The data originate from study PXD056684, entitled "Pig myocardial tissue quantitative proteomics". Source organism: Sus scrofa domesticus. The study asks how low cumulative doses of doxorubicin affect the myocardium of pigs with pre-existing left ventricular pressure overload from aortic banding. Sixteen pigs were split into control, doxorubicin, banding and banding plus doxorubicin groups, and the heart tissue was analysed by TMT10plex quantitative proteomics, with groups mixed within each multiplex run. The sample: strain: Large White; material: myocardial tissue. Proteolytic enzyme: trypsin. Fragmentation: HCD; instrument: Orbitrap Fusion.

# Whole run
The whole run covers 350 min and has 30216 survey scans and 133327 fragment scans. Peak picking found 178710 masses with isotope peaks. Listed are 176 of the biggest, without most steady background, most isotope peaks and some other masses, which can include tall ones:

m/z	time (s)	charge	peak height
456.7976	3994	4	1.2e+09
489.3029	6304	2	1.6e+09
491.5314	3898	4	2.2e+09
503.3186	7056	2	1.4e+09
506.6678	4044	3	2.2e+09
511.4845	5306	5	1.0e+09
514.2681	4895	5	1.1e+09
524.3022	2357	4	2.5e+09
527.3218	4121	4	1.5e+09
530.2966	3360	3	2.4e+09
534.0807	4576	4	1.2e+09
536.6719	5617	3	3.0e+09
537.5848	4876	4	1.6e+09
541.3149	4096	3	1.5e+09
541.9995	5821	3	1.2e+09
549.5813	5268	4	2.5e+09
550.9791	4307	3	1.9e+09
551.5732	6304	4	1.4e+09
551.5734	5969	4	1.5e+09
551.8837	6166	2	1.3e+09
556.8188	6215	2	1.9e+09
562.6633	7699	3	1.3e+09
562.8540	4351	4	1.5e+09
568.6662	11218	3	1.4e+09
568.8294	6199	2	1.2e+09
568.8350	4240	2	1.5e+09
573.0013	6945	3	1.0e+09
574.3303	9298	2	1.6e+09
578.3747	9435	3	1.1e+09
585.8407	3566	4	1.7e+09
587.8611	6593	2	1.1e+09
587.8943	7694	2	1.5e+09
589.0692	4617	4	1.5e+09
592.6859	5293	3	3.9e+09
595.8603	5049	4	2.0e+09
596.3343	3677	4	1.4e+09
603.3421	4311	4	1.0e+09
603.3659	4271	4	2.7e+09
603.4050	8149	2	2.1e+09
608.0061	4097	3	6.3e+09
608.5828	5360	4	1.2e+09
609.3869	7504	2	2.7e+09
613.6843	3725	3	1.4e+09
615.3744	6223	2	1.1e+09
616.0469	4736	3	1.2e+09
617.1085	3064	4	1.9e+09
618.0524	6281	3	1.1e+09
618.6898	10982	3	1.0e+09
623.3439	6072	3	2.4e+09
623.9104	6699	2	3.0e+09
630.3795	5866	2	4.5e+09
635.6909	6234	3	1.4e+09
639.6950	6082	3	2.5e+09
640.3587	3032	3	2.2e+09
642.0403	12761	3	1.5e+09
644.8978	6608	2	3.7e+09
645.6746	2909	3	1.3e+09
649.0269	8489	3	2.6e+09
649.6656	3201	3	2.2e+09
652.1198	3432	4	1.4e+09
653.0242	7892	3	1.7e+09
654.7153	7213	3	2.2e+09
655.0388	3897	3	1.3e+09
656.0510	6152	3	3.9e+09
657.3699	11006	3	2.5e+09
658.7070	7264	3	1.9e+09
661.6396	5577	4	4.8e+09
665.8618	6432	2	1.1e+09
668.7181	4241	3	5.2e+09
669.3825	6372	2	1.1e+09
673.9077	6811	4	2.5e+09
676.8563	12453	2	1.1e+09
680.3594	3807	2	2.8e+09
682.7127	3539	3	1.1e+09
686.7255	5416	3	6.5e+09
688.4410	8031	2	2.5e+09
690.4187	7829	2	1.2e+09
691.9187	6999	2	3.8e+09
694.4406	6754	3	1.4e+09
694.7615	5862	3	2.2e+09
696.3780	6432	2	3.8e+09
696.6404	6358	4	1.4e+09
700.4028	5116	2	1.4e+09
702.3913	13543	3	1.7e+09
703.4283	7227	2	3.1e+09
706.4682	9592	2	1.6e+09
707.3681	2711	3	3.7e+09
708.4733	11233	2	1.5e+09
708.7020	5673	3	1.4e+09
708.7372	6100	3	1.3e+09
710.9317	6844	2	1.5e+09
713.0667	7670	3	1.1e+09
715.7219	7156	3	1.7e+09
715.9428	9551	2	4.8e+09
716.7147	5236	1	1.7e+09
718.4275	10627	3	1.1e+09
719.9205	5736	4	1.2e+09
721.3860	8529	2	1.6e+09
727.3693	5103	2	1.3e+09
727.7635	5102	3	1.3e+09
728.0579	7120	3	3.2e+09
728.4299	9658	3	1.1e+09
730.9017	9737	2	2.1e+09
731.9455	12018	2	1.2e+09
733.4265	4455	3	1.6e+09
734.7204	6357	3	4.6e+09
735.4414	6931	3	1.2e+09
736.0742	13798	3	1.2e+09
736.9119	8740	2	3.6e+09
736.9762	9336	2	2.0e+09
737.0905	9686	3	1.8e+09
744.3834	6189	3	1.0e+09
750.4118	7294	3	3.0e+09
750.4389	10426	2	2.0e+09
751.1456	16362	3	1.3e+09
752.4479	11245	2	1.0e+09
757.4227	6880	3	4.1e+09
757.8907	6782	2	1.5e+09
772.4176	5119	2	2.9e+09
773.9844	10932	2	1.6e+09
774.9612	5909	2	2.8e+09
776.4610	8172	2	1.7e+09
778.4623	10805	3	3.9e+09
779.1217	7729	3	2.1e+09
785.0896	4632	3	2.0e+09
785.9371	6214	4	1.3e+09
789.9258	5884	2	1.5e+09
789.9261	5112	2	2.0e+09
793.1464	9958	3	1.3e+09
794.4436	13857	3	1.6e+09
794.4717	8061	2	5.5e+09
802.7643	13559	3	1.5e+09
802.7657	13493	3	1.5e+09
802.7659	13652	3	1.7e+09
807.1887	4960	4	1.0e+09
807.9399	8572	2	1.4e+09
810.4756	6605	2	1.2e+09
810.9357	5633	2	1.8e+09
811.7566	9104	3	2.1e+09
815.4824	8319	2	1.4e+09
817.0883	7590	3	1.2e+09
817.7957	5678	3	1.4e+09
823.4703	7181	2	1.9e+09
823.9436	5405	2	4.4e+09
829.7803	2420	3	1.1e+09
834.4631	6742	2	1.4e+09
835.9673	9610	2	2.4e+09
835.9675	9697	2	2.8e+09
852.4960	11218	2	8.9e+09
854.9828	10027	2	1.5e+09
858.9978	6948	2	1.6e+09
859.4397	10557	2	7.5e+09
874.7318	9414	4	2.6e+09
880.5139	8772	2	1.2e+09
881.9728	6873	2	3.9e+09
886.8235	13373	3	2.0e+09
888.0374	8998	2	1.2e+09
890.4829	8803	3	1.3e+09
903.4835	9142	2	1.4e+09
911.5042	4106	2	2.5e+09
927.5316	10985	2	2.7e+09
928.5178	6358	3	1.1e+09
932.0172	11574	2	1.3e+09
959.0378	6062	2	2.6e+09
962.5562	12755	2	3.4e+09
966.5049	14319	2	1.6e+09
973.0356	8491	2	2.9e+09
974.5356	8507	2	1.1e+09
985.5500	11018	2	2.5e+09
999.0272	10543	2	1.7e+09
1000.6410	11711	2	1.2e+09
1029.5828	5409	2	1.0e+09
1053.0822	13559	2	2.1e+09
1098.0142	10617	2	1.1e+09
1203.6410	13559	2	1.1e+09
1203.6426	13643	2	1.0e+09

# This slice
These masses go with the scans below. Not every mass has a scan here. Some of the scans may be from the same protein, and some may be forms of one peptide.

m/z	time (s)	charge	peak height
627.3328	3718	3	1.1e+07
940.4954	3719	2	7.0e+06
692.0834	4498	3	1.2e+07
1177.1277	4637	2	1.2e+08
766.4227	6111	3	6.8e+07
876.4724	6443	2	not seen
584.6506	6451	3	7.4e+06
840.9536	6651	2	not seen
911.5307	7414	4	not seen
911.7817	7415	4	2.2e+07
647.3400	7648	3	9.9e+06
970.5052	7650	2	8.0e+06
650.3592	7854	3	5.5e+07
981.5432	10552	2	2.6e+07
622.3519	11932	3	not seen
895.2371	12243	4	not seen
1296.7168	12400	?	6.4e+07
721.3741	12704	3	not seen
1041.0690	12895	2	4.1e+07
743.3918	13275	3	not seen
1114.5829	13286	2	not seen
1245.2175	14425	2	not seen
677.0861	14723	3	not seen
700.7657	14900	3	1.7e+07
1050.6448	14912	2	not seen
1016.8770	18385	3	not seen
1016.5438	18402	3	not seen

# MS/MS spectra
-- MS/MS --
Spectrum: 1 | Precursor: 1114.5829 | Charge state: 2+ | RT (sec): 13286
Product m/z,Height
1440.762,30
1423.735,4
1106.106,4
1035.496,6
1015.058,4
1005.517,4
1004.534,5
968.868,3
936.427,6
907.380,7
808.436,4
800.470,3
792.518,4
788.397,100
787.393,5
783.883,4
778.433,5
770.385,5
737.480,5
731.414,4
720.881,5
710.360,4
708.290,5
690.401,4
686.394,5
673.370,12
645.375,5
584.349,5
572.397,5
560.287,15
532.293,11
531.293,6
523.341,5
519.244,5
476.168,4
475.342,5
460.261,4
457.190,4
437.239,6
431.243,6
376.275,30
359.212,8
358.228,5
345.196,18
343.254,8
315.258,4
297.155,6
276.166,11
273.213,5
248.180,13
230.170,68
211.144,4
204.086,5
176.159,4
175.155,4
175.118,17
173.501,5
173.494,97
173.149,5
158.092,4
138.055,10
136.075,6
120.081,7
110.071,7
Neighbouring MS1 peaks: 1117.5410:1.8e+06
Possible sequences:
- [TMT6plex]-DNTLDPPLELC[Carbamidomethyl]FPAQLR (secure)
Ions assigned: F immonium = 120.081, y1-17 = 158.092, y1 = 175.118, tag ion = 230.170, internal PAQ = 297.155, b1 = 345.196, a2 = 431.243, internal PPLE = 437.239, a3 = 532.293, b3 = 560.287, y5 = 584.349, a4 = 645.375, b4 = 673.370, y12^2+ = 720.881, y6 = 731.414, b5-18 = 770.385, b5 = 788.397, y8 = 1004.534, y12-17 = 1423.735, y12 = 1440.762

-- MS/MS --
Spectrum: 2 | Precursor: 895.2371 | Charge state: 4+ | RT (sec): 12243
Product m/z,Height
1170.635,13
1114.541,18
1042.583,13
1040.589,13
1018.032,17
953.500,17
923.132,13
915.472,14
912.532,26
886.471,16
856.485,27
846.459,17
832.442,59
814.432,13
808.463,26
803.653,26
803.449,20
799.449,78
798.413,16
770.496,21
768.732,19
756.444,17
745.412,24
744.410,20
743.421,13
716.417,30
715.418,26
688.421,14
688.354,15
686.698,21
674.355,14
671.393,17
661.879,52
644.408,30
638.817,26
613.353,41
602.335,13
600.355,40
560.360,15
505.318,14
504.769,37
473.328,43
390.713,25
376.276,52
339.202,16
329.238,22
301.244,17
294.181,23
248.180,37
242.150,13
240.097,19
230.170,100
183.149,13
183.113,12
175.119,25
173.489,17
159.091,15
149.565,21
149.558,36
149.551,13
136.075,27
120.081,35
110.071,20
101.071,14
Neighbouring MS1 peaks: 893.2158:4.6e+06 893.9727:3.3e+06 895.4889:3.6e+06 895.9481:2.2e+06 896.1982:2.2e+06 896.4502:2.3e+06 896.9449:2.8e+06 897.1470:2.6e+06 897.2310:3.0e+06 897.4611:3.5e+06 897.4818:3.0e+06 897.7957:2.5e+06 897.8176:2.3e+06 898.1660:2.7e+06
Possible sequences:
- [TMT6plex]-SSPMLSPLQTSTSSSAGLPPVPPPSSSPLSPK[TMT6plex] with an M+1 precursor (probable)
Ions assigned: Q immonium = 101.071, tag ion = 230.170, internal AGL = 242.150, internal PPV = 294.181, internal PLQ = 339.202, y1 = 376.276, y2 = 473.328, y3 = 560.360, y10^2+ = 613.353, y11^2+ = 661.879, b5 = 745.412, y5 = 770.496, y14^2+ = 808.463, b6-18 = 814.432, b6 = 832.442, b8 = 1042.583, b9 = 1170.635

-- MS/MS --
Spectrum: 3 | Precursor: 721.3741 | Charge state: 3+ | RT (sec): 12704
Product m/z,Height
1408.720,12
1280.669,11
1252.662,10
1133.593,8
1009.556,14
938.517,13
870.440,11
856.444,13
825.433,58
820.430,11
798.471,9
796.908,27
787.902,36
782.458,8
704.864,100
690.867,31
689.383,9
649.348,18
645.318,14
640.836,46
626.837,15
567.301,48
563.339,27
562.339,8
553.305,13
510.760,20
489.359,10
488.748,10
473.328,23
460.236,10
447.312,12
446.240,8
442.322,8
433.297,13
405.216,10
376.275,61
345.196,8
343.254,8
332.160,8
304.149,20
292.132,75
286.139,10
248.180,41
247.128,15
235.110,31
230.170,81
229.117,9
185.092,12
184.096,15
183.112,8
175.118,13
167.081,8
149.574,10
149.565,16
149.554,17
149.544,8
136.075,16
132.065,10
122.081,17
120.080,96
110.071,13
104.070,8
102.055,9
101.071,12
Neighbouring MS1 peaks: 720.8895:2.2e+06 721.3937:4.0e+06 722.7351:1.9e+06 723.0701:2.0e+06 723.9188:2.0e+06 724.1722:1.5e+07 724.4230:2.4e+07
Possible sequences:
- [TMT6plex]-LMHMADTIEEGTMPK[TMT6plex] (outside chance)
- [TMT6plex]-DGQGRPASC[Carbamidomethyl]LRFTSPQR (outside chance)
Ions assigned for the first candidate: E immonium = 102.055, H immonium = 110.071, tag ion = 230.170, b1 = 343.254, y1 = 376.275, y6^2+ = 446.240, y2 = 473.328, y7^2+ = 510.760, y8^2+ = 567.301, y8 = 1133.593

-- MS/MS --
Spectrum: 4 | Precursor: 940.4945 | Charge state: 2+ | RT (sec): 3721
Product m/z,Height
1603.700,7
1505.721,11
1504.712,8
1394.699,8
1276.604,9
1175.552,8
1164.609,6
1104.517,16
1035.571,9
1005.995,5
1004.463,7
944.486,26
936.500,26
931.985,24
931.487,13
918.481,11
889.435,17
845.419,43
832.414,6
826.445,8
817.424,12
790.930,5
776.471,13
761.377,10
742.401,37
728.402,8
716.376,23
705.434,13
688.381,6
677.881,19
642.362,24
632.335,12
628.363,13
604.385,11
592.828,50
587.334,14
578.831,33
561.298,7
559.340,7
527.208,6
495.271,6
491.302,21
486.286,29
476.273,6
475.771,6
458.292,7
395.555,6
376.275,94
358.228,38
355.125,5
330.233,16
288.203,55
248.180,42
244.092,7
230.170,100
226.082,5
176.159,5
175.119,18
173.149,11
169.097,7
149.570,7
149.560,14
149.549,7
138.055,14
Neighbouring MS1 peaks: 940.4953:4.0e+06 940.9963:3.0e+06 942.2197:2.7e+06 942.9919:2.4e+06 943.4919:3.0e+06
Possible sequences:
- [TMT6plex]-QQTEEVC[Carbamidomethyl]ATIDK[TMT6plex] (secure)
Ions assigned: tag ion = 230.170, a1 = 330.233, b1 = 358.228, y1 = 376.275, a2 = 458.292, b2 = 486.286, y2 = 491.302, a3 = 559.340, b3 = 587.334, y3 = 604.385, a4 = 688.381, y4 = 705.434, b4 = 716.376, y5 = 776.471, a5 = 817.424, b5 = 845.419, y6-18 = 918.481, prec-18^2+ = 931.487, prec-17^2+ = 931.985, y6 = 936.500, b6 = 944.486, y7 = 1035.571, b7 = 1104.517, y8 = 1164.609, b8 = 1175.552, b9 = 1276.604, y10 = 1394.699, b11 = 1504.712, y11-17 = 1505.721

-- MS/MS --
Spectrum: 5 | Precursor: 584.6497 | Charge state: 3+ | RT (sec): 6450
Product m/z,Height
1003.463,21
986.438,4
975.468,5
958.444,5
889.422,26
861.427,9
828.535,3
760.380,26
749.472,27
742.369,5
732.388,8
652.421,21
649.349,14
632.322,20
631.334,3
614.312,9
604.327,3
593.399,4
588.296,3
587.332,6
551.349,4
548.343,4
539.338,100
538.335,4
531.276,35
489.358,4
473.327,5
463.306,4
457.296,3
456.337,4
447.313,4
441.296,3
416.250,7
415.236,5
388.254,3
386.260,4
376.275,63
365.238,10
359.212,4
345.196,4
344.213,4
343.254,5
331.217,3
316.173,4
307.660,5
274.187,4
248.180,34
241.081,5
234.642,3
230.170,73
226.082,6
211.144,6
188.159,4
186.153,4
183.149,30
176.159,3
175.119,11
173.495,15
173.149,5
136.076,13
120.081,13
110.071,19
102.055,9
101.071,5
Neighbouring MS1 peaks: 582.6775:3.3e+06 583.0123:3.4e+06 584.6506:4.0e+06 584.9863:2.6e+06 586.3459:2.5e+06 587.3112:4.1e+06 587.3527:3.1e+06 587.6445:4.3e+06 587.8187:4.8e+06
Possible sequences:
- [TMT6plex]-WDTQENPIYK[TMT6plex] (secure)
Ions assigned: Q immonium = 101.071, E immonium = 102.055, Y immonium = 136.076, internal PI-28 = 183.149, internal PI = 211.144, tag ion = 230.170, y1 = 376.275, a1 = 388.254, b1 = 416.250, b2 = 531.276, y2 = 539.338, a3 = 604.327, b3-18 = 614.312, b3 = 632.322, y3 = 652.421, a4 = 732.388, b4-18 = 742.369, y4 = 749.472, b4 = 760.380, a5 = 861.427, b5 = 889.422, a6 = 975.468, b6-17 = 986.438, b6 = 1003.463

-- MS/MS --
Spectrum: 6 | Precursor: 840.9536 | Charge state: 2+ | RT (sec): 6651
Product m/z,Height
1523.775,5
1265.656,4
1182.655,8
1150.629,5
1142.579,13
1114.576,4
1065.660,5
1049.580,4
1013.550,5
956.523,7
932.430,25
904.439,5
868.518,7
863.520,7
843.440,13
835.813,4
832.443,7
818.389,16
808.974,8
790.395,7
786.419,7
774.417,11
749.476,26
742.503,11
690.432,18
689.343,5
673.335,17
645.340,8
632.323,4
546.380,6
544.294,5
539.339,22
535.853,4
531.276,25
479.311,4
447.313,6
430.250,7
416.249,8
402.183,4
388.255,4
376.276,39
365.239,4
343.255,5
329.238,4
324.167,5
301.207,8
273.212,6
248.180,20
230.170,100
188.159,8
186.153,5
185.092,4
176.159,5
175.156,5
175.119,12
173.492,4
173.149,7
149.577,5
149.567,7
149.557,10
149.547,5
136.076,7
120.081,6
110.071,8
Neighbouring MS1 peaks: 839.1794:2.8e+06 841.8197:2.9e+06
Possible sequences:
- [TMT6plex]-WDTGENPIYK[TMT6plex] (secure)
Ions assigned: Y immonium = 136.076, tag ion = 230.170, y1 = 376.276, a1 = 388.255, b1 = 416.249, b2 = 531.276, y2 = 539.339, b3 = 632.323, b4 = 689.343, y4 = 749.476, a5 = 790.395, b5 = 818.389, prec-17^2+ = 832.443, y5 = 863.520, a6 = 904.439, b6 = 932.430, y7 = 1049.580, y8 = 1150.629, y9 = 1265.656
Apparently also in the isolation window: [TMT6plex]-AENEIGIGEPSLPSRPVVAK[TMT6plex] [z=3] - b2 = 430.250, y2 = 447.313, b3 = 544.294, y3 = 546.380, b4 = 673.335, y5 = 742.503, b5 = 786.419, b6 = 843.440, b7 = 956.523, b8 = 1013.550

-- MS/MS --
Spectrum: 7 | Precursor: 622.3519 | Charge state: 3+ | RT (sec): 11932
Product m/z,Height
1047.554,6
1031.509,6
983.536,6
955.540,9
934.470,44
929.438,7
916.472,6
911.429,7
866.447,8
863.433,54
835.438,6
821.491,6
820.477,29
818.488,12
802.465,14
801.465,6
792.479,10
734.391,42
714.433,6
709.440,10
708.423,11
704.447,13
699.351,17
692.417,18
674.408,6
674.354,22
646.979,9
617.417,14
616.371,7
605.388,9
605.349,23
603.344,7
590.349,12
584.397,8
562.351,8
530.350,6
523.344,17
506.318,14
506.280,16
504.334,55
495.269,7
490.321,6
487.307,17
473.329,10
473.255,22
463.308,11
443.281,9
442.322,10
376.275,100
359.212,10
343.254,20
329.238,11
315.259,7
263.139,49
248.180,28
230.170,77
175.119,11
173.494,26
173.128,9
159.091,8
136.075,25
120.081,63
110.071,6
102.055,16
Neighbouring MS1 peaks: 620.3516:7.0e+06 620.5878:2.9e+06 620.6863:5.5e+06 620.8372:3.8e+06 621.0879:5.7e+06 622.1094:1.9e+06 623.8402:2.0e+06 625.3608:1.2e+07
Possible sequences:
- [TMT6plex]-EFVEEALNSLQK[TMT6plex] (secure)
Ions assigned: E immonium = 102.055, F immonium = 120.081, tag ion = 230.170, b1 = 359.212, y1 = 376.275, y2-17 = 487.307, y2 = 504.334, b2 = 506.280, b3 = 605.349, y3 = 617.417, y4 = 704.447, b4 = 734.391, y5-17 = 801.465, y5 = 818.488, a5 = 835.438, b5 = 863.433, b6 = 934.470, b7 = 1047.554
Apparently also in the isolation window: [TMT6plex]-IYVSQYPF [z=2] - y2 = 263.139, b2 = 506.318, b3 = 605.388, b4 = 692.417, b5 = 820.477, b6 = 983.536

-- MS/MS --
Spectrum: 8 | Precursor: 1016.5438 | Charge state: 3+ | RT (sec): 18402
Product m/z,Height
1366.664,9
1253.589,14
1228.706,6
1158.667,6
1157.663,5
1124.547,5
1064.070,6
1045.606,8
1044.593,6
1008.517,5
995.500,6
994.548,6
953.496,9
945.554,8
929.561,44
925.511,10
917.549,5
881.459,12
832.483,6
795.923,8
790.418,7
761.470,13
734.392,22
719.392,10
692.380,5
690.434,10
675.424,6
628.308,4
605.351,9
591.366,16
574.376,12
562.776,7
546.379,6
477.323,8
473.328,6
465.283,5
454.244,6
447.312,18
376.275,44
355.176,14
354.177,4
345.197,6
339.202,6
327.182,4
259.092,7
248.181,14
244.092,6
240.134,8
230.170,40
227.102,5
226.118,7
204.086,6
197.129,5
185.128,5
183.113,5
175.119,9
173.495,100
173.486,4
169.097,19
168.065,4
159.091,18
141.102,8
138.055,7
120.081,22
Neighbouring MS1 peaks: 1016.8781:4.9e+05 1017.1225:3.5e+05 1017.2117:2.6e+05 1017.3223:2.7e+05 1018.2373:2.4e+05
Possible sequences:
- [TMT6plex]-DFIEFNEEIPAWVALDPAAVNTK[TMT6plex] (secure)
Ions assigned: F immonium = 120.081, W immonium = 159.091, tag ion = 230.170, internal PAA = 240.134, internal PAAV = 339.202, b1 = 345.197, internal PAW = 355.176, y1 = 376.275, internal PAWV = 454.244, y7^2+ = 465.283, y2 = 477.323, y3 = 591.366, b3 = 605.351, y4 = 690.434, b4 = 734.392, y5 = 761.470, b5 = 881.459, y7 = 929.561, b6 = 995.500, y8 = 1044.593, b7 = 1124.547, y9 = 1157.663, y9 13C = 1158.667, y10 = 1228.706, b8 = 1253.589, b9 = 1366.664

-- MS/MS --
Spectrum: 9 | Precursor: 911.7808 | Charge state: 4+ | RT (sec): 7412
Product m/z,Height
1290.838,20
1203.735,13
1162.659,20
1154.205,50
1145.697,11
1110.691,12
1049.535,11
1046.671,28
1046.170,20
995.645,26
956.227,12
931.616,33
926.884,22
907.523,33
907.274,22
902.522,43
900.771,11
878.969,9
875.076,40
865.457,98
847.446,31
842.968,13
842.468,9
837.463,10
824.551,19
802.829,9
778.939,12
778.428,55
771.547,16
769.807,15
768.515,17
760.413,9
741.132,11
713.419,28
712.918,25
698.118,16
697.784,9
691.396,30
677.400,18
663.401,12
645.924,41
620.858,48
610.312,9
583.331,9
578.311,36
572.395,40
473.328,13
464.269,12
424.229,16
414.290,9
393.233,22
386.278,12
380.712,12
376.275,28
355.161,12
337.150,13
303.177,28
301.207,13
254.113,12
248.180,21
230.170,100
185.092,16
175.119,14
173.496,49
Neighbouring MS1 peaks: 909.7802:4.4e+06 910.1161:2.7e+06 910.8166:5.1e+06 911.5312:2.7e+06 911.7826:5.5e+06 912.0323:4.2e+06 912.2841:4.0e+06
Possible sequences:
- [TMT6plex]-YANLSSPSSTVSETQLTK[TMT6plex]PGVIRPVPVK[TMT6plex] with an M+1 precursor (secure)
Ions assigned: internal SP = 185.092, tag ion = 230.170, y1 = 376.275, b1 = 393.233, b2 = 464.269, y3 = 572.395, b3 = 578.311, y10^2+ = 645.924, a4 = 663.401, b4 = 691.396, y15^3+ = 697.784, y15^3+ 13C = 698.118, b5-18 = 760.413, y5 = 768.515, y17^3+ = 769.807, b5 = 778.428, y18^3+ = 802.829, y11^2+ = 824.551, a6 = 837.463, b6-18 = 847.446, b6 = 865.457, y12^2+ = 875.076, prec-17^4+ = 907.274, prec-17^4+ 13C = 907.523, y22^3+ = 926.884, y13^2+ = 931.616, y14^2+ = 995.645, y15^2+ = 1046.170, y15^2+ 13C = 1046.671, b8 = 1049.535, y16^2+ = 1110.691, y17-17^2+ = 1145.697, y17^2+ = 1154.205, y18^2+ = 1203.735, y10 = 1290.838

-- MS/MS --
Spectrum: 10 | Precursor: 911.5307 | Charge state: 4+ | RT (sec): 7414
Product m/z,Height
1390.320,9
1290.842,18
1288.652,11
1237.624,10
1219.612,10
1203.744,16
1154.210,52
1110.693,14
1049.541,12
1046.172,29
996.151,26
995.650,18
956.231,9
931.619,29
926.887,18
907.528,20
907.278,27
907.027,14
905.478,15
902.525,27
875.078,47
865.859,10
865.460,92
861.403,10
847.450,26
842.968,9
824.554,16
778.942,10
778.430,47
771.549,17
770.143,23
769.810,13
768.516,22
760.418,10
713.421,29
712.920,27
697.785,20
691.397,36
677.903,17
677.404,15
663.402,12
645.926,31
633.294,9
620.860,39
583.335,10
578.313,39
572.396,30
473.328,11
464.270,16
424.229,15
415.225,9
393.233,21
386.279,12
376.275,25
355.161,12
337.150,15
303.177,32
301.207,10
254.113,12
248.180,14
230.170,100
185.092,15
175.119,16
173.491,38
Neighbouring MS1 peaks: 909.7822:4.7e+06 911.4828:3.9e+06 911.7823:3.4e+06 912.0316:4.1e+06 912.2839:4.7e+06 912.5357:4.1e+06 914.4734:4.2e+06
Possible sequences:
- [TMT6plex]-YANLSSPSSTVSETQLTK[TMT6plex]PGVIRPVPVK[TMT6plex] (secure)
Ions assigned: internal SP = 185.092, tag ion = 230.170, y1 = 376.275, b1 = 393.233, b2 = 464.270, y3 = 572.396, b3 = 578.313, y10^2+ = 645.926, a4 = 663.402, b4 = 691.397, y15^3+ = 697.785, b5-18 = 760.418, y5 = 768.516, y17^3+ = 769.810, y17^3+ 13C = 770.143, b5 = 778.430, y11^2+ = 824.554, b6-18 = 847.450, b6 = 865.460, y12^2+ = 875.078, prec-18^4+ = 907.027, prec-17^4+ = 907.278, prec-17^4+ 13C = 907.528, y22^3+ = 926.887, y13^2+ = 931.619, y14^2+ = 995.650, y14^2+ 13C = 996.151, y15^2+ = 1046.172, b8 = 1049.541, y16^2+ = 1110.693, y17^2+ = 1154.210, y18^2+ = 1203.744, b10-18 = 1219.612, b10 = 1237.624, y10 = 1290.842
Apparently also in the isolation window: [TMT6plex]-ALK[TMT6plex]PPC[Carbamidomethyl]DLAMQSVEVAGSDGAR [z=3] - y1 = 175.119, y3 = 303.177, y7 = 633.294, b3 = 771.549, y9 = 861.403

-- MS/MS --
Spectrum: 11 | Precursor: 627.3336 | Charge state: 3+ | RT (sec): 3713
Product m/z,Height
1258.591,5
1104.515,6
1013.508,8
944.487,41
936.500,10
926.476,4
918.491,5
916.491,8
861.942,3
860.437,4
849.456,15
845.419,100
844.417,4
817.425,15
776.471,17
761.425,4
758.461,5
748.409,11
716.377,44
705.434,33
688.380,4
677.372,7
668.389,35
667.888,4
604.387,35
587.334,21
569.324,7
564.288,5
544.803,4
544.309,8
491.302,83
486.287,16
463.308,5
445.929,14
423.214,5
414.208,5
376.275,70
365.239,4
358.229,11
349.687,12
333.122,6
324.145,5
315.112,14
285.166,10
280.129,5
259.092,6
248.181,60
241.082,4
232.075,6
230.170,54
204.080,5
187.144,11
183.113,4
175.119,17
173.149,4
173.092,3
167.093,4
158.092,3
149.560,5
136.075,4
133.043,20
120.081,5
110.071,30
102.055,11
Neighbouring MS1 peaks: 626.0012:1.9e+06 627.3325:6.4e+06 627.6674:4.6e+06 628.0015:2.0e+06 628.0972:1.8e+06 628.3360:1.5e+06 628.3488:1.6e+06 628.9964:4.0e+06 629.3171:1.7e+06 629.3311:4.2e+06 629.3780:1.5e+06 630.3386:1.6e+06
The same neutral mass as scan 4, in a different charge state and at about the same time. The peaks in common include scan 4's b6, b7, y1, y2, y3, y4, y5 and y6.
Possible sequences:
- [TMT6plex]-QQTEEVC[Carbamidomethyl]ATIDK[TMT6plex] (secure)
Ions assigned: E immonium = 102.055, C(cam) immonium = 133.043, internal AT = 173.092, internal C[Carbamidomethyl]A-28 = 204.080, tag ion = 230.170, internal C[Carbamidomethyl]A = 232.075, internal EE-18 = 241.082, internal EE = 259.092, internal C[Carbamidomethyl]AT-18 = 315.112, internal C[Carbamidomethyl]AT = 333.122, b1 = 358.229, y1 = 376.275, b2 = 486.287, y2 = 491.302, b3-18 = 569.324, b3 = 587.334, y3 = 604.387, a4 = 688.380, y4 = 705.434, b4 = 716.377, y5-18 = 758.461, y5 = 776.471, a5 = 817.425, b5 = 845.419, a6 = 916.491, y6-18 = 918.491, b6-18 = 926.476, y6 = 936.500, b6 = 944.487, b7 = 1104.515, b9-18 = 1258.591

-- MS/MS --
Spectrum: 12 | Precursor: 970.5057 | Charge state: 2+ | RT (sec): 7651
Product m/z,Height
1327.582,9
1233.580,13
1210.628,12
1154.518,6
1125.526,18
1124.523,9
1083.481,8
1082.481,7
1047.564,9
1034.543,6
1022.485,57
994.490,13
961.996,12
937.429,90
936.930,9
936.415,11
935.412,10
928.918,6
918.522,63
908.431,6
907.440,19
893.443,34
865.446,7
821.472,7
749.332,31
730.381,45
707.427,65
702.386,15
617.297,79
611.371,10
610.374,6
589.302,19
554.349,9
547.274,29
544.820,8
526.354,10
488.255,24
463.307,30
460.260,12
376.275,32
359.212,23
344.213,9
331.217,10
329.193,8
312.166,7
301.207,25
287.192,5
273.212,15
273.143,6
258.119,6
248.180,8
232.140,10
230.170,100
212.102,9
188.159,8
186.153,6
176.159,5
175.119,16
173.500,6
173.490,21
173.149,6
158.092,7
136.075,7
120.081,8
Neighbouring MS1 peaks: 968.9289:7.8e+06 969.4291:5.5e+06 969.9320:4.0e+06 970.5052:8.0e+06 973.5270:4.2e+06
Possible sequences:
- [TMT6plex]-EEEIYEPNPFSK[TMT6plex] (secure)
Ions assigned: F immonium = 120.081, Y immonium = 136.075, internal PN = 212.102, tag ion = 230.170, a1 = 331.217, b1 = 359.212, y1 = 376.275, a2 = 460.260, y2 = 463.307, b2 = 488.255, a3 = 589.302, y3 = 610.374, b3 = 617.297, a4 = 702.386, y4 = 707.427, b4 = 730.381, y5 = 821.472, a5 = 865.446, b5 = 893.443, y6 = 918.522, prec-17^2+ = 961.996, a6 = 994.490, b6 = 1022.485, y7 = 1047.564, y8 = 1210.628, b8 = 1233.580
Apparently also in the isolation window: [TMT6plex]-AMDSDWFAQNYM[Oxidation]GR [z=2] - y1 = 175.119, y2 = 232.140, b3 = 547.274, b5 = 749.332, b6 = 935.412, b7 = 1082.481

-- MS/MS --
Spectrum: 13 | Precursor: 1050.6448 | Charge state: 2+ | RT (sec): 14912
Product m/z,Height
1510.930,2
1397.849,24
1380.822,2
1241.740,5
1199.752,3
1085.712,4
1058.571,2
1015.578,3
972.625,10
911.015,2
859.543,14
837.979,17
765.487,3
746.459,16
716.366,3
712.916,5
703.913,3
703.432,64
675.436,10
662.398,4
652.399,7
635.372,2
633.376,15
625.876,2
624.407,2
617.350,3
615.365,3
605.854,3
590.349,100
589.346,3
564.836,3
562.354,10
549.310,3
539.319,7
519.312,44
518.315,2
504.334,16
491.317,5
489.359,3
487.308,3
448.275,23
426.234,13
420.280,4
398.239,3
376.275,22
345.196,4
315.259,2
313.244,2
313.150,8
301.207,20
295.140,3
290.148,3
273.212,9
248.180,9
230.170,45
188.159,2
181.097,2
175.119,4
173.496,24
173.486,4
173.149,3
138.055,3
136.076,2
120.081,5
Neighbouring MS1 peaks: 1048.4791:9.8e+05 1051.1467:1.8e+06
Possible sequences:
- [TMT6plex]-AFAAIPTNILLLEQK[TMT6plex] (secure)
Ions assigned: F immonium = 120.081, tag ion = 230.170, a1 = 273.212, internal FAA = 290.148, internal PTN-18 = 295.140, b1 = 301.207, internal PTN = 313.150, y1 = 376.275, a2 = 420.280, internal IPTN = 426.234, b2 = 448.275, y2-17 = 487.308, a3 = 491.317, y2 = 504.334, b3 = 519.312, internal PTNIL = 539.319, a4 = 562.354, b4 = 590.349, y3-18 = 615.365, y3 = 633.376, internal PTNILL = 652.399, a5 = 675.436, b5 = 703.432, y4 = 746.459, y5 = 859.543, y6 = 972.625, b8 = 1015.578, y7 = 1085.712, y8 = 1199.752, b10 = 1241.740, y10-17 = 1380.822, y10 = 1397.849, y11 = 1510.930

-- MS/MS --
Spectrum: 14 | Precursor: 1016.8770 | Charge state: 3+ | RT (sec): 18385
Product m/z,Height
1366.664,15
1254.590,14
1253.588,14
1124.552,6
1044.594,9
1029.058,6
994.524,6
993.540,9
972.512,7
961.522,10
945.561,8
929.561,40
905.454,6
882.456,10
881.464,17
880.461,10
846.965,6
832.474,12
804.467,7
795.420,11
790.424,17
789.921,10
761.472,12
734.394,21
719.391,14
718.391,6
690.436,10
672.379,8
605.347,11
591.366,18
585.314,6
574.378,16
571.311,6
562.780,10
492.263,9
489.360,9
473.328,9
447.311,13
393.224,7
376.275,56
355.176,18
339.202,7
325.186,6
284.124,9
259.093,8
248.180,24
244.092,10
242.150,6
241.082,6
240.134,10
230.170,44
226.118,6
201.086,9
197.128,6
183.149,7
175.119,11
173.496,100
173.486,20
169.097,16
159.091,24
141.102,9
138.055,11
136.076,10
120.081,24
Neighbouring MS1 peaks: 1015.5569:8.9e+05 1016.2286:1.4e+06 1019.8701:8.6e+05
Possible sequences:
- [TMT6plex]-DFIEFNEEIPAWVALDPAAVNTK[TMT6plex] with an M+1 precursor (secure)
Ions assigned: F immonium = 120.081, W immonium = 159.091, tag ion = 230.170, internal PAA = 240.134, internal AAV = 242.150, internal DPA = 284.124, internal PAAV = 339.202, internal PAW = 355.176, y1 = 376.275, b2 = 492.263, y3 = 591.366, b3 = 605.347, y4 = 690.436, b4 = 734.394, y5 = 761.472, y14-18^2+ = 832.474, b5 = 881.464, y7 = 929.561, y8 = 1044.594, b7 = 1124.552, b8 = 1253.588, b8 13C = 1254.590, b9 = 1366.664

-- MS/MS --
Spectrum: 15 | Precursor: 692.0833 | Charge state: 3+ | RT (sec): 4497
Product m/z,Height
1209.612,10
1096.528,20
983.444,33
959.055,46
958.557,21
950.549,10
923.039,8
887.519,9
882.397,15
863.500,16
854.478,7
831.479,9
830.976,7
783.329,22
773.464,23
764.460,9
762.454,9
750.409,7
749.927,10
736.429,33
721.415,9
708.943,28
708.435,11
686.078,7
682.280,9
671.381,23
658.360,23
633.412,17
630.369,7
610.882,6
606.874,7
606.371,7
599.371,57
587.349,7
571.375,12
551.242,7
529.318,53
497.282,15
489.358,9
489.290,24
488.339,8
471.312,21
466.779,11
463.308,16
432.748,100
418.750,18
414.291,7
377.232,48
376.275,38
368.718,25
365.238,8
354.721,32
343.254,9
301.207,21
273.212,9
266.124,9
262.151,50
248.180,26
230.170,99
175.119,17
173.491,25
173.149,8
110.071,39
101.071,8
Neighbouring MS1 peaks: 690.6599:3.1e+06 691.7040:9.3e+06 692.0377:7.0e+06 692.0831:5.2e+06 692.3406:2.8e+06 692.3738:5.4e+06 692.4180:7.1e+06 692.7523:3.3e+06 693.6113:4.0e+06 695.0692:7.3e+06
Possible sequences:
- [TMT6plex]-ALDEPVK[TMT6plex]TEGISK[TMT6plex] (secure)
Ions assigned: tag ion = 230.170, a1 = 273.212, b1 = 301.207, y1 = 376.275, b2 = 414.291, y2 = 463.308, b3 = 529.318, b7^2+ = 606.371, b7^2+ 13C = 606.874, y7^2+ = 610.882, a4 = 630.369, y4 = 633.412, b4 = 658.360, prec-18^3+ = 686.078, y9^2+ = 708.943, b9^2+ = 721.415, b10^2+ = 749.927, y5 = 762.454, y10-18^2+ = 764.460, y10^2+ = 773.464, y11^2+ = 830.976, y11^2+ 13C = 831.479, b6 = 854.478, y6 = 863.500, y12^2+ = 887.519
Apparently also in the isolation window: [TMT6plex]-LQQHQLITVTMSSDSR [z=3] - y1 = 175.119, y2 = 262.151, b2 = 471.312, y5 = 551.242, b3 = 599.371, y6 = 682.280, b4 = 736.429, y7 = 783.329, y8 = 882.397, y9 = 983.444, y10 = 1096.528, y11 = 1209.612

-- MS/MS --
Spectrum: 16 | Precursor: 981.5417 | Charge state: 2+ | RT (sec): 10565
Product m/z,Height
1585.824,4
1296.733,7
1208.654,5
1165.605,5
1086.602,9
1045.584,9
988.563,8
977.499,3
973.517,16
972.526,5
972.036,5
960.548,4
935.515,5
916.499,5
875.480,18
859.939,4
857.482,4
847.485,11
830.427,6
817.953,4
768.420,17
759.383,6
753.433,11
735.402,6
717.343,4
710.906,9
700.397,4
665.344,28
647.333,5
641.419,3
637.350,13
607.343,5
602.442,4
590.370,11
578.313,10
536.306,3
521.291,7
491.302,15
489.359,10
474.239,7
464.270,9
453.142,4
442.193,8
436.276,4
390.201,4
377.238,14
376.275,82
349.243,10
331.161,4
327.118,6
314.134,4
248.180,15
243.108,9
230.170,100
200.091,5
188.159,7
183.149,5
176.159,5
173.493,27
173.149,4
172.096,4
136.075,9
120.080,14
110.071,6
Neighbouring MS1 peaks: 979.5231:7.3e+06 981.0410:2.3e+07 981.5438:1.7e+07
Possible sequences: unknown
Part of the spectrum fits: [TMT6plex]-FSGGSPILGYYVDK[TMT6plex] [z=2] - y1 = 376.275, b2 = 464.270, y2 = 491.302, b3 = 521.291, b4 = 578.313, y3 = 590.370, b5 = 665.344, y4 = 753.433, b7 = 875.480, y5 = 916.499, y6 = 973.517, b8 = 988.563, b9 = 1045.584, y7 = 1086.602, b10 = 1208.654, y9 = 1296.733

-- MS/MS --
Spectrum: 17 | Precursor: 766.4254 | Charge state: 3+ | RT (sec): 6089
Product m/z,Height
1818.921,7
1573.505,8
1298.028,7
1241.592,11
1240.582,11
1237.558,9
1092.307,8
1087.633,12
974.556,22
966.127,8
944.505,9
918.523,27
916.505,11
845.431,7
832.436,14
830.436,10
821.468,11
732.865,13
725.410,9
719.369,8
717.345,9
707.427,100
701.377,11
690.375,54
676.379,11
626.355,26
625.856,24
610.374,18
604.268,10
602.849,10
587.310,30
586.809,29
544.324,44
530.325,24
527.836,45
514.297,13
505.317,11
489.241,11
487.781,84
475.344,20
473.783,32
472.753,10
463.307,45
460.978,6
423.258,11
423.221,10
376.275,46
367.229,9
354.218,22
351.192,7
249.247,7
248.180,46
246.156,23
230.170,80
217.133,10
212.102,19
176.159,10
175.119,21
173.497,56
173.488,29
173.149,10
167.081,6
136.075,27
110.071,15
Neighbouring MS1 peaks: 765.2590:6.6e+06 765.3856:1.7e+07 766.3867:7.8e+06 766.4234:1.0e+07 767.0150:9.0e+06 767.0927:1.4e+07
Relative to scan 12, this peptide measures about 357.26 Da heavier. Recurring here: that scan's y1, y2, y3, y4, y5 and y6. Moved by the same mass: scan 12's b3 to 974.556 (b4 here), b4 to 1087.633 (b5 here).
Possible sequences:
- [TMT6plex]-K[TMT6plex]EEEIYEPNPFSK[TMT6plex] (secure)
Ions assigned: Y immonium = 136.075, internal PN = 212.102, tag ion = 230.170, y4^2+ = 354.218, y1 = 376.275, b3^2+ = 423.258, y2 = 463.307, b4^2+ = 487.781, b5^2+ = 544.324, y3 = 610.374, b6^2+ = 625.856, b6^2+ 13C = 626.355, b7^2+ = 690.375, y4 = 707.427, y5 = 821.468, y6 = 918.523, b4 = 974.556, b5 = 1087.633

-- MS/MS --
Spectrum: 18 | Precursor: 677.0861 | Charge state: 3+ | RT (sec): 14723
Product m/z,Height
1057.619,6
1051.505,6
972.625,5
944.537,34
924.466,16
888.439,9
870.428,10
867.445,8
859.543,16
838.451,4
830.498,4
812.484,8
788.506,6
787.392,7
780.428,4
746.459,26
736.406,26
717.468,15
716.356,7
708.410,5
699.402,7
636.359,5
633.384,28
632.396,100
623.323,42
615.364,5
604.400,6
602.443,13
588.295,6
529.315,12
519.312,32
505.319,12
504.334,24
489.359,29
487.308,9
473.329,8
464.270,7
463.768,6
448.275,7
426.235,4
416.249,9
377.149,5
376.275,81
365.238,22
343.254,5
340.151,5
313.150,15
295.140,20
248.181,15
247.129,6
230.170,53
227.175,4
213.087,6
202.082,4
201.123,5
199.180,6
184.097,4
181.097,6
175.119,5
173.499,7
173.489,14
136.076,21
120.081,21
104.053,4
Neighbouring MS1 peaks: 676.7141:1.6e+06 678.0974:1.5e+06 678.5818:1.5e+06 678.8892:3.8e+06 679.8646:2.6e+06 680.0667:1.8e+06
Compared with scan 13, this peptide measures about 71.04 Da lighter. Shared peaks include that scan's y1, y2, y4, y5 and y6. Moved by the same mass: that scan's b3 to 448.275 (b2 here), b4 to 519.312 (b3 here), b5 to 632.396 (b4 here), b8 to 944.537 (b7 here).
Possible sequences:
- [TMT6plex]-FAAIPTNILLLEQK[TMT6plex] (secure)
Ions assigned: F immonium = 120.081, internal IL-28 = 199.180, internal IL = 227.175, tag ion = 230.170, internal PTN-18 = 295.140, internal PTN = 313.150, y1 = 376.275, internal IPTN = 426.235, b2 = 448.275, y2-17 = 487.308, y2 = 504.334, b3 = 519.312, a4 = 604.400, y3-18 = 615.364, b4 = 632.396, y4 = 746.459, b6-18 = 812.484, b6 = 830.498, y5 = 859.543, b7 = 944.537, y6 = 972.625, b8 = 1057.619

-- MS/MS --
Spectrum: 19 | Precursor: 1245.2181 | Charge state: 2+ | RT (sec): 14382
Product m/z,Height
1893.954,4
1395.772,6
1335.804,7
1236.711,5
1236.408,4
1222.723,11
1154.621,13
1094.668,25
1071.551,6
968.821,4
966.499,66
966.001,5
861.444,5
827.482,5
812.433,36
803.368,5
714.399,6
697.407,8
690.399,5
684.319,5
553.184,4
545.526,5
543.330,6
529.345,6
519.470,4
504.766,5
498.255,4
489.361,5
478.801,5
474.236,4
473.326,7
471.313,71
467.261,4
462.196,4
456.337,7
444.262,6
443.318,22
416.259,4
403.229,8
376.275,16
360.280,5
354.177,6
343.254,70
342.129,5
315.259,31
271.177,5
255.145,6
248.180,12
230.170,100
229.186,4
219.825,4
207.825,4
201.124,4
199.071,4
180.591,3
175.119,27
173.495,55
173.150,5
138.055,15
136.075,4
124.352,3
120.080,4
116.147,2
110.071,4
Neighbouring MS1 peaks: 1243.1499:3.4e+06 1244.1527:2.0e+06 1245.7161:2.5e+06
Possible sequences:
- [TMT6plex]-LQPEDITQIQPQQLVLQLR (secure)
Ions assigned: y1 = 175.119, tag ion = 230.170, y2-17 = 271.177, a1 = 315.259, internal PED = 342.129, b1 = 343.254, internal QPQ = 354.177, y3 = 416.259, a2 = 443.318, internal QIQP = 467.261, b2 = 471.313, y4 = 529.345, internal PEDITQ = 684.319, b4 = 697.407, b5 = 812.433, y9 = 1094.668, b8 = 1154.621, y10 = 1222.723, prec-17^2+ = 1236.711, y11 = 1335.804, b10 = 1395.772

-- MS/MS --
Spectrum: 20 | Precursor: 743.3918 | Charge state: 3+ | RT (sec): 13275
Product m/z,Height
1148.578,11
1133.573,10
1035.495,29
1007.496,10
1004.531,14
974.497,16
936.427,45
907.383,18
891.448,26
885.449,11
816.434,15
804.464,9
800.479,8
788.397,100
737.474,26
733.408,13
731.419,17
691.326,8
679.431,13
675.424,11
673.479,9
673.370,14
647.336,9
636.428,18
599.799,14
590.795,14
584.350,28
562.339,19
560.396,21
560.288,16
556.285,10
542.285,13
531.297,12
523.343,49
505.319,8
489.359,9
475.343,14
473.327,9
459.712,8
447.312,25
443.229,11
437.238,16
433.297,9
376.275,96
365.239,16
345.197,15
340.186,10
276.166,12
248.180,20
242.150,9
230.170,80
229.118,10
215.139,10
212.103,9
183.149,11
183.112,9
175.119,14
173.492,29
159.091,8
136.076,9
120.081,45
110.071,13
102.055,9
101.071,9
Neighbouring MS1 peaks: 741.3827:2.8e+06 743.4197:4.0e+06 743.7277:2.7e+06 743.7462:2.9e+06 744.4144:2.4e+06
Same neutral mass as scan 1, in a different charge state and at about the same time. Recurring here: scan 1's b1, b3, b4, b5, y1, y5, y6 and y8.
Possible sequences:
- [TMT6plex]-DNTLDPPLELC[Carbamidomethyl]FPAQLR (secure)
Ions assigned: Q immonium = 101.071, E immonium = 102.055, F immonium = 120.081, y1 = 175.119, tag ion = 230.170, internal PLE = 340.186, b1 = 345.197, internal PPLE = 437.238, b3 = 560.288, y5 = 584.350, b4 = 673.370, y6 = 731.419, b5 = 788.397, b6 = 885.449, y7 = 891.448, y8 = 1004.531, y9 = 1133.573
Apparently also in the isolation window: [TMT6plex]-ETAC[Carbamidomethyl]TSGVLQTLTLFK[TMT6plex] [z=3] - y1 = 376.275, y2 = 523.343, b3 = 531.297, y3 = 636.428, b4 = 691.326, y4 = 737.474, b7 = 936.427, b8 = 1035.495, b9 = 1148.578

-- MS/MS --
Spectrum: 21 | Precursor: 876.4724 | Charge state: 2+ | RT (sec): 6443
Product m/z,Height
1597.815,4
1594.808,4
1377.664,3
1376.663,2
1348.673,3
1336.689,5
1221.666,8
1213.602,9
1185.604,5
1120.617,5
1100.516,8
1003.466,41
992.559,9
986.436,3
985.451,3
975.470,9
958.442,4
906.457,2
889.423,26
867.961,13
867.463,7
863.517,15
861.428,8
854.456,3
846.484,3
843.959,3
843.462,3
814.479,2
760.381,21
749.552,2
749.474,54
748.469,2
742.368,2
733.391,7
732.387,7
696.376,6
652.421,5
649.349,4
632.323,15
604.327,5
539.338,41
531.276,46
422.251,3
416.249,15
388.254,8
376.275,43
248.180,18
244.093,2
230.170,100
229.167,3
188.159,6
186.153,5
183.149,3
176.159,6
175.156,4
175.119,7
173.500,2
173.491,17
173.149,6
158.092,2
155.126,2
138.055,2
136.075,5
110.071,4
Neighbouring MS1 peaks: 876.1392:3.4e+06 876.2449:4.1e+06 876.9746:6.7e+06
Same neutral mass as scan 5, at another charge and at about the same time. Shared peaks include that scan's b3, b4, b5, b6, y1, y2, y3 and y4.
Possible sequences:
- [TMT6plex]-WDTQENPIYK[TMT6plex] (secure)
Ions assigned: Y immonium = 136.075, tag ion = 230.170, internal EN = 244.093, y1 = 376.275, a1 = 388.254, b1 = 416.249, b2 = 531.276, y2 = 539.338, a3 = 604.327, b3 = 632.323, y3 = 652.421, a4 = 732.387, b4-18 = 742.368, y4 = 749.474, b4 = 760.381, y5-17 = 846.484, a5 = 861.428, y5 = 863.517, prec-18^2+ = 867.463, prec-17^2+ = 867.961, b5 = 889.423, a6 = 975.470, b6-18 = 985.451, b6-17 = 986.436, y6 = 992.559, b6 = 1003.466, b7 = 1100.516, y7 = 1120.617, a8 = 1185.604, b8 = 1213.602, y8 = 1221.666, y9 = 1336.689, a9 = 1348.673, b9 = 1376.663, b9 13C = 1377.664

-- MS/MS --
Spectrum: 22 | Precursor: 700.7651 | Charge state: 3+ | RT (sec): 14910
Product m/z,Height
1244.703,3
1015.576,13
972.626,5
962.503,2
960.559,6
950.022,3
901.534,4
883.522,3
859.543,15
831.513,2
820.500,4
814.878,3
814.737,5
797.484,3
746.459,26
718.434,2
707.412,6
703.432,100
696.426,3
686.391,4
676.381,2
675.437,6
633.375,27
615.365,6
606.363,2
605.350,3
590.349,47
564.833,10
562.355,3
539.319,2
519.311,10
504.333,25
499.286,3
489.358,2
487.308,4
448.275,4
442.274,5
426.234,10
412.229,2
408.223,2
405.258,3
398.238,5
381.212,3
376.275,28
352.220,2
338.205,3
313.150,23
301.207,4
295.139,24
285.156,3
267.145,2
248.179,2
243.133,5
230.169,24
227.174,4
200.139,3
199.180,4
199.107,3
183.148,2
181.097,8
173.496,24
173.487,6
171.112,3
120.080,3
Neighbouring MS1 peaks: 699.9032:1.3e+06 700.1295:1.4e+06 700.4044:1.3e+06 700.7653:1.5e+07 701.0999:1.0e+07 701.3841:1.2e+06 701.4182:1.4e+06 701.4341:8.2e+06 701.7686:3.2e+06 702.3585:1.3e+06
Same neutral mass as scan 13, in a different charge state and at about the same time. Recurring here: that scan's b5, b8, y1, y2, y3, y4, y5 and y6.
Possible sequences:
- [TMT6plex]-AFAAIPTNILLLEQK[TMT6plex] (secure)
Ions assigned: F immonium = 120.080, internal PT-28 = 171.112, internal PT-18 = 181.097, internal PT = 199.107, internal IL-28 = 199.180, internal IL = 227.174, tag ion = 230.169, internal LE = 243.133, internal PTN-18 = 295.139, b1 = 301.207, internal PTN = 313.150, y1 = 376.275, internal IPTN = 426.234, b2 = 448.275, y2-17 = 487.308, y2 = 504.333, b3 = 519.311, internal PTNIL = 539.319, a4 = 562.355, b4 = 590.349, y3-18 = 615.365, y3 = 633.375, a5 = 675.437, b5 = 703.432, y4 = 746.459, y5 = 859.543, b7-18 = 883.522, b7 = 901.534, y6 = 972.626, b8 = 1015.576

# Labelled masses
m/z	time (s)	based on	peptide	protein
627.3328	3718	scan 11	[TMT6plex]-QQTEEVC[Carbamidomethyl]ATIDK[TMT6plex]	MLIP
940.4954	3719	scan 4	[TMT6plex]-QQTEEVC[Carbamidomethyl]ATIDK[TMT6plex]	MLIP
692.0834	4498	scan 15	[TMT6plex]-ALDEPVK[TMT6plex]TEGISK[TMT6plex]	MLIP
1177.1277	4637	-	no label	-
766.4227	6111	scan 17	[TMT6plex]-K[TMT6plex]EEEIYEPNPFSK[TMT6plex]	MLIP
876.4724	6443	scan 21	[TMT6plex]-WDTQENPIYK[TMT6plex]	a variant or close relative of ITGB1
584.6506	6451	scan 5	[TMT6plex]-WDTQENPIYK[TMT6plex]	a variant or close relative of ITGB1
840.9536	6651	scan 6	[TMT6plex]-WDTGENPIYK[TMT6plex]	ITGB1
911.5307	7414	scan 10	[TMT6plex]-YANLSSPSSTVSETQLTK[TMT6plex]PGVIRPVPVK[TMT6plex]	MLIP
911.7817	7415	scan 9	[TMT6plex]-YANLSSPSSTVSETQLTK[TMT6plex]PGVIRPVPVK[TMT6plex] with an M+1 precursor	MLIP
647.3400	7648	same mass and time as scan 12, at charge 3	[TMT6plex]-EEEIYEPNPFSK[TMT6plex]	MLIP
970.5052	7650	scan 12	[TMT6plex]-EEEIYEPNPFSK[TMT6plex]	MLIP
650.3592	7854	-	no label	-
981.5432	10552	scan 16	no label	-
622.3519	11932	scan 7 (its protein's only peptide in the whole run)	[TMT6plex]-EFVEEALNSLQK[TMT6plex]	ADP-ribose pyrophosphatase, mitochondrial (A0A480VYA5) (rests on one peptide)
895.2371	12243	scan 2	[TMT6plex]-SSPMLSPLQTSTSSSAGLPPVPPPSSSPLSPK[TMT6plex] with an M+1 precursor	MLIP
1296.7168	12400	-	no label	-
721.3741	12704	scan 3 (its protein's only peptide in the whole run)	[TMT6plex]-LMHMADTIEEGTMPK[TMT6plex] (only a guess)	GNAT1, if the peptide is right (rests on one peptide)
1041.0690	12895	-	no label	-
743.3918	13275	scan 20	[TMT6plex]-DNTLDPPLELC[Carbamidomethyl]FPAQLR	MLIP
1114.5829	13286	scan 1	[TMT6plex]-DNTLDPPLELC[Carbamidomethyl]FPAQLR	MLIP
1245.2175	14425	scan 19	[TMT6plex]-LQPEDITQIQPQQLVLQLR	ITGB1
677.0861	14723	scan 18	[TMT6plex]-FAAIPTNILLLEQK[TMT6plex]	MLIP
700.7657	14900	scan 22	[TMT6plex]-AFAAIPTNILLLEQK[TMT6plex]	MLIP
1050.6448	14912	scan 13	[TMT6plex]-AFAAIPTNILLLEQK[TMT6plex]	MLIP
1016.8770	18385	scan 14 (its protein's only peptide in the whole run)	[TMT6plex]-DFIEFNEEIPAWVALDPAAVNTK[TMT6plex] with an M+1 precursor	MHC class I-like antigen recognition-like domain-containing protein (A0A8D1EEC8) (rests on one peptide)
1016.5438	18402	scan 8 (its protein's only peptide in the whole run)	[TMT6plex]-DFIEFNEEIPAWVALDPAAVNTK[TMT6plex]	MHC class I-like antigen recognition-like domain-containing protein (A0A8D1EEC8) (rests on one peptide)

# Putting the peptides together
- Scans 1, 2, 4, 9, 10, 11, 12, 13, 15, 17, 18, 20 and 22: 9 peptides of Muscular LMNA interacting protein (MLIP, A0A8D1W9H4). These scans cover residues 518-549, 732-788, 831-858 and 865-877 of its 975 residues.
- Scans 5, 6, 19 and 21: 3 peptides of Integrin beta-1 (ITGB1, Q9GLP0) or of its close relatives.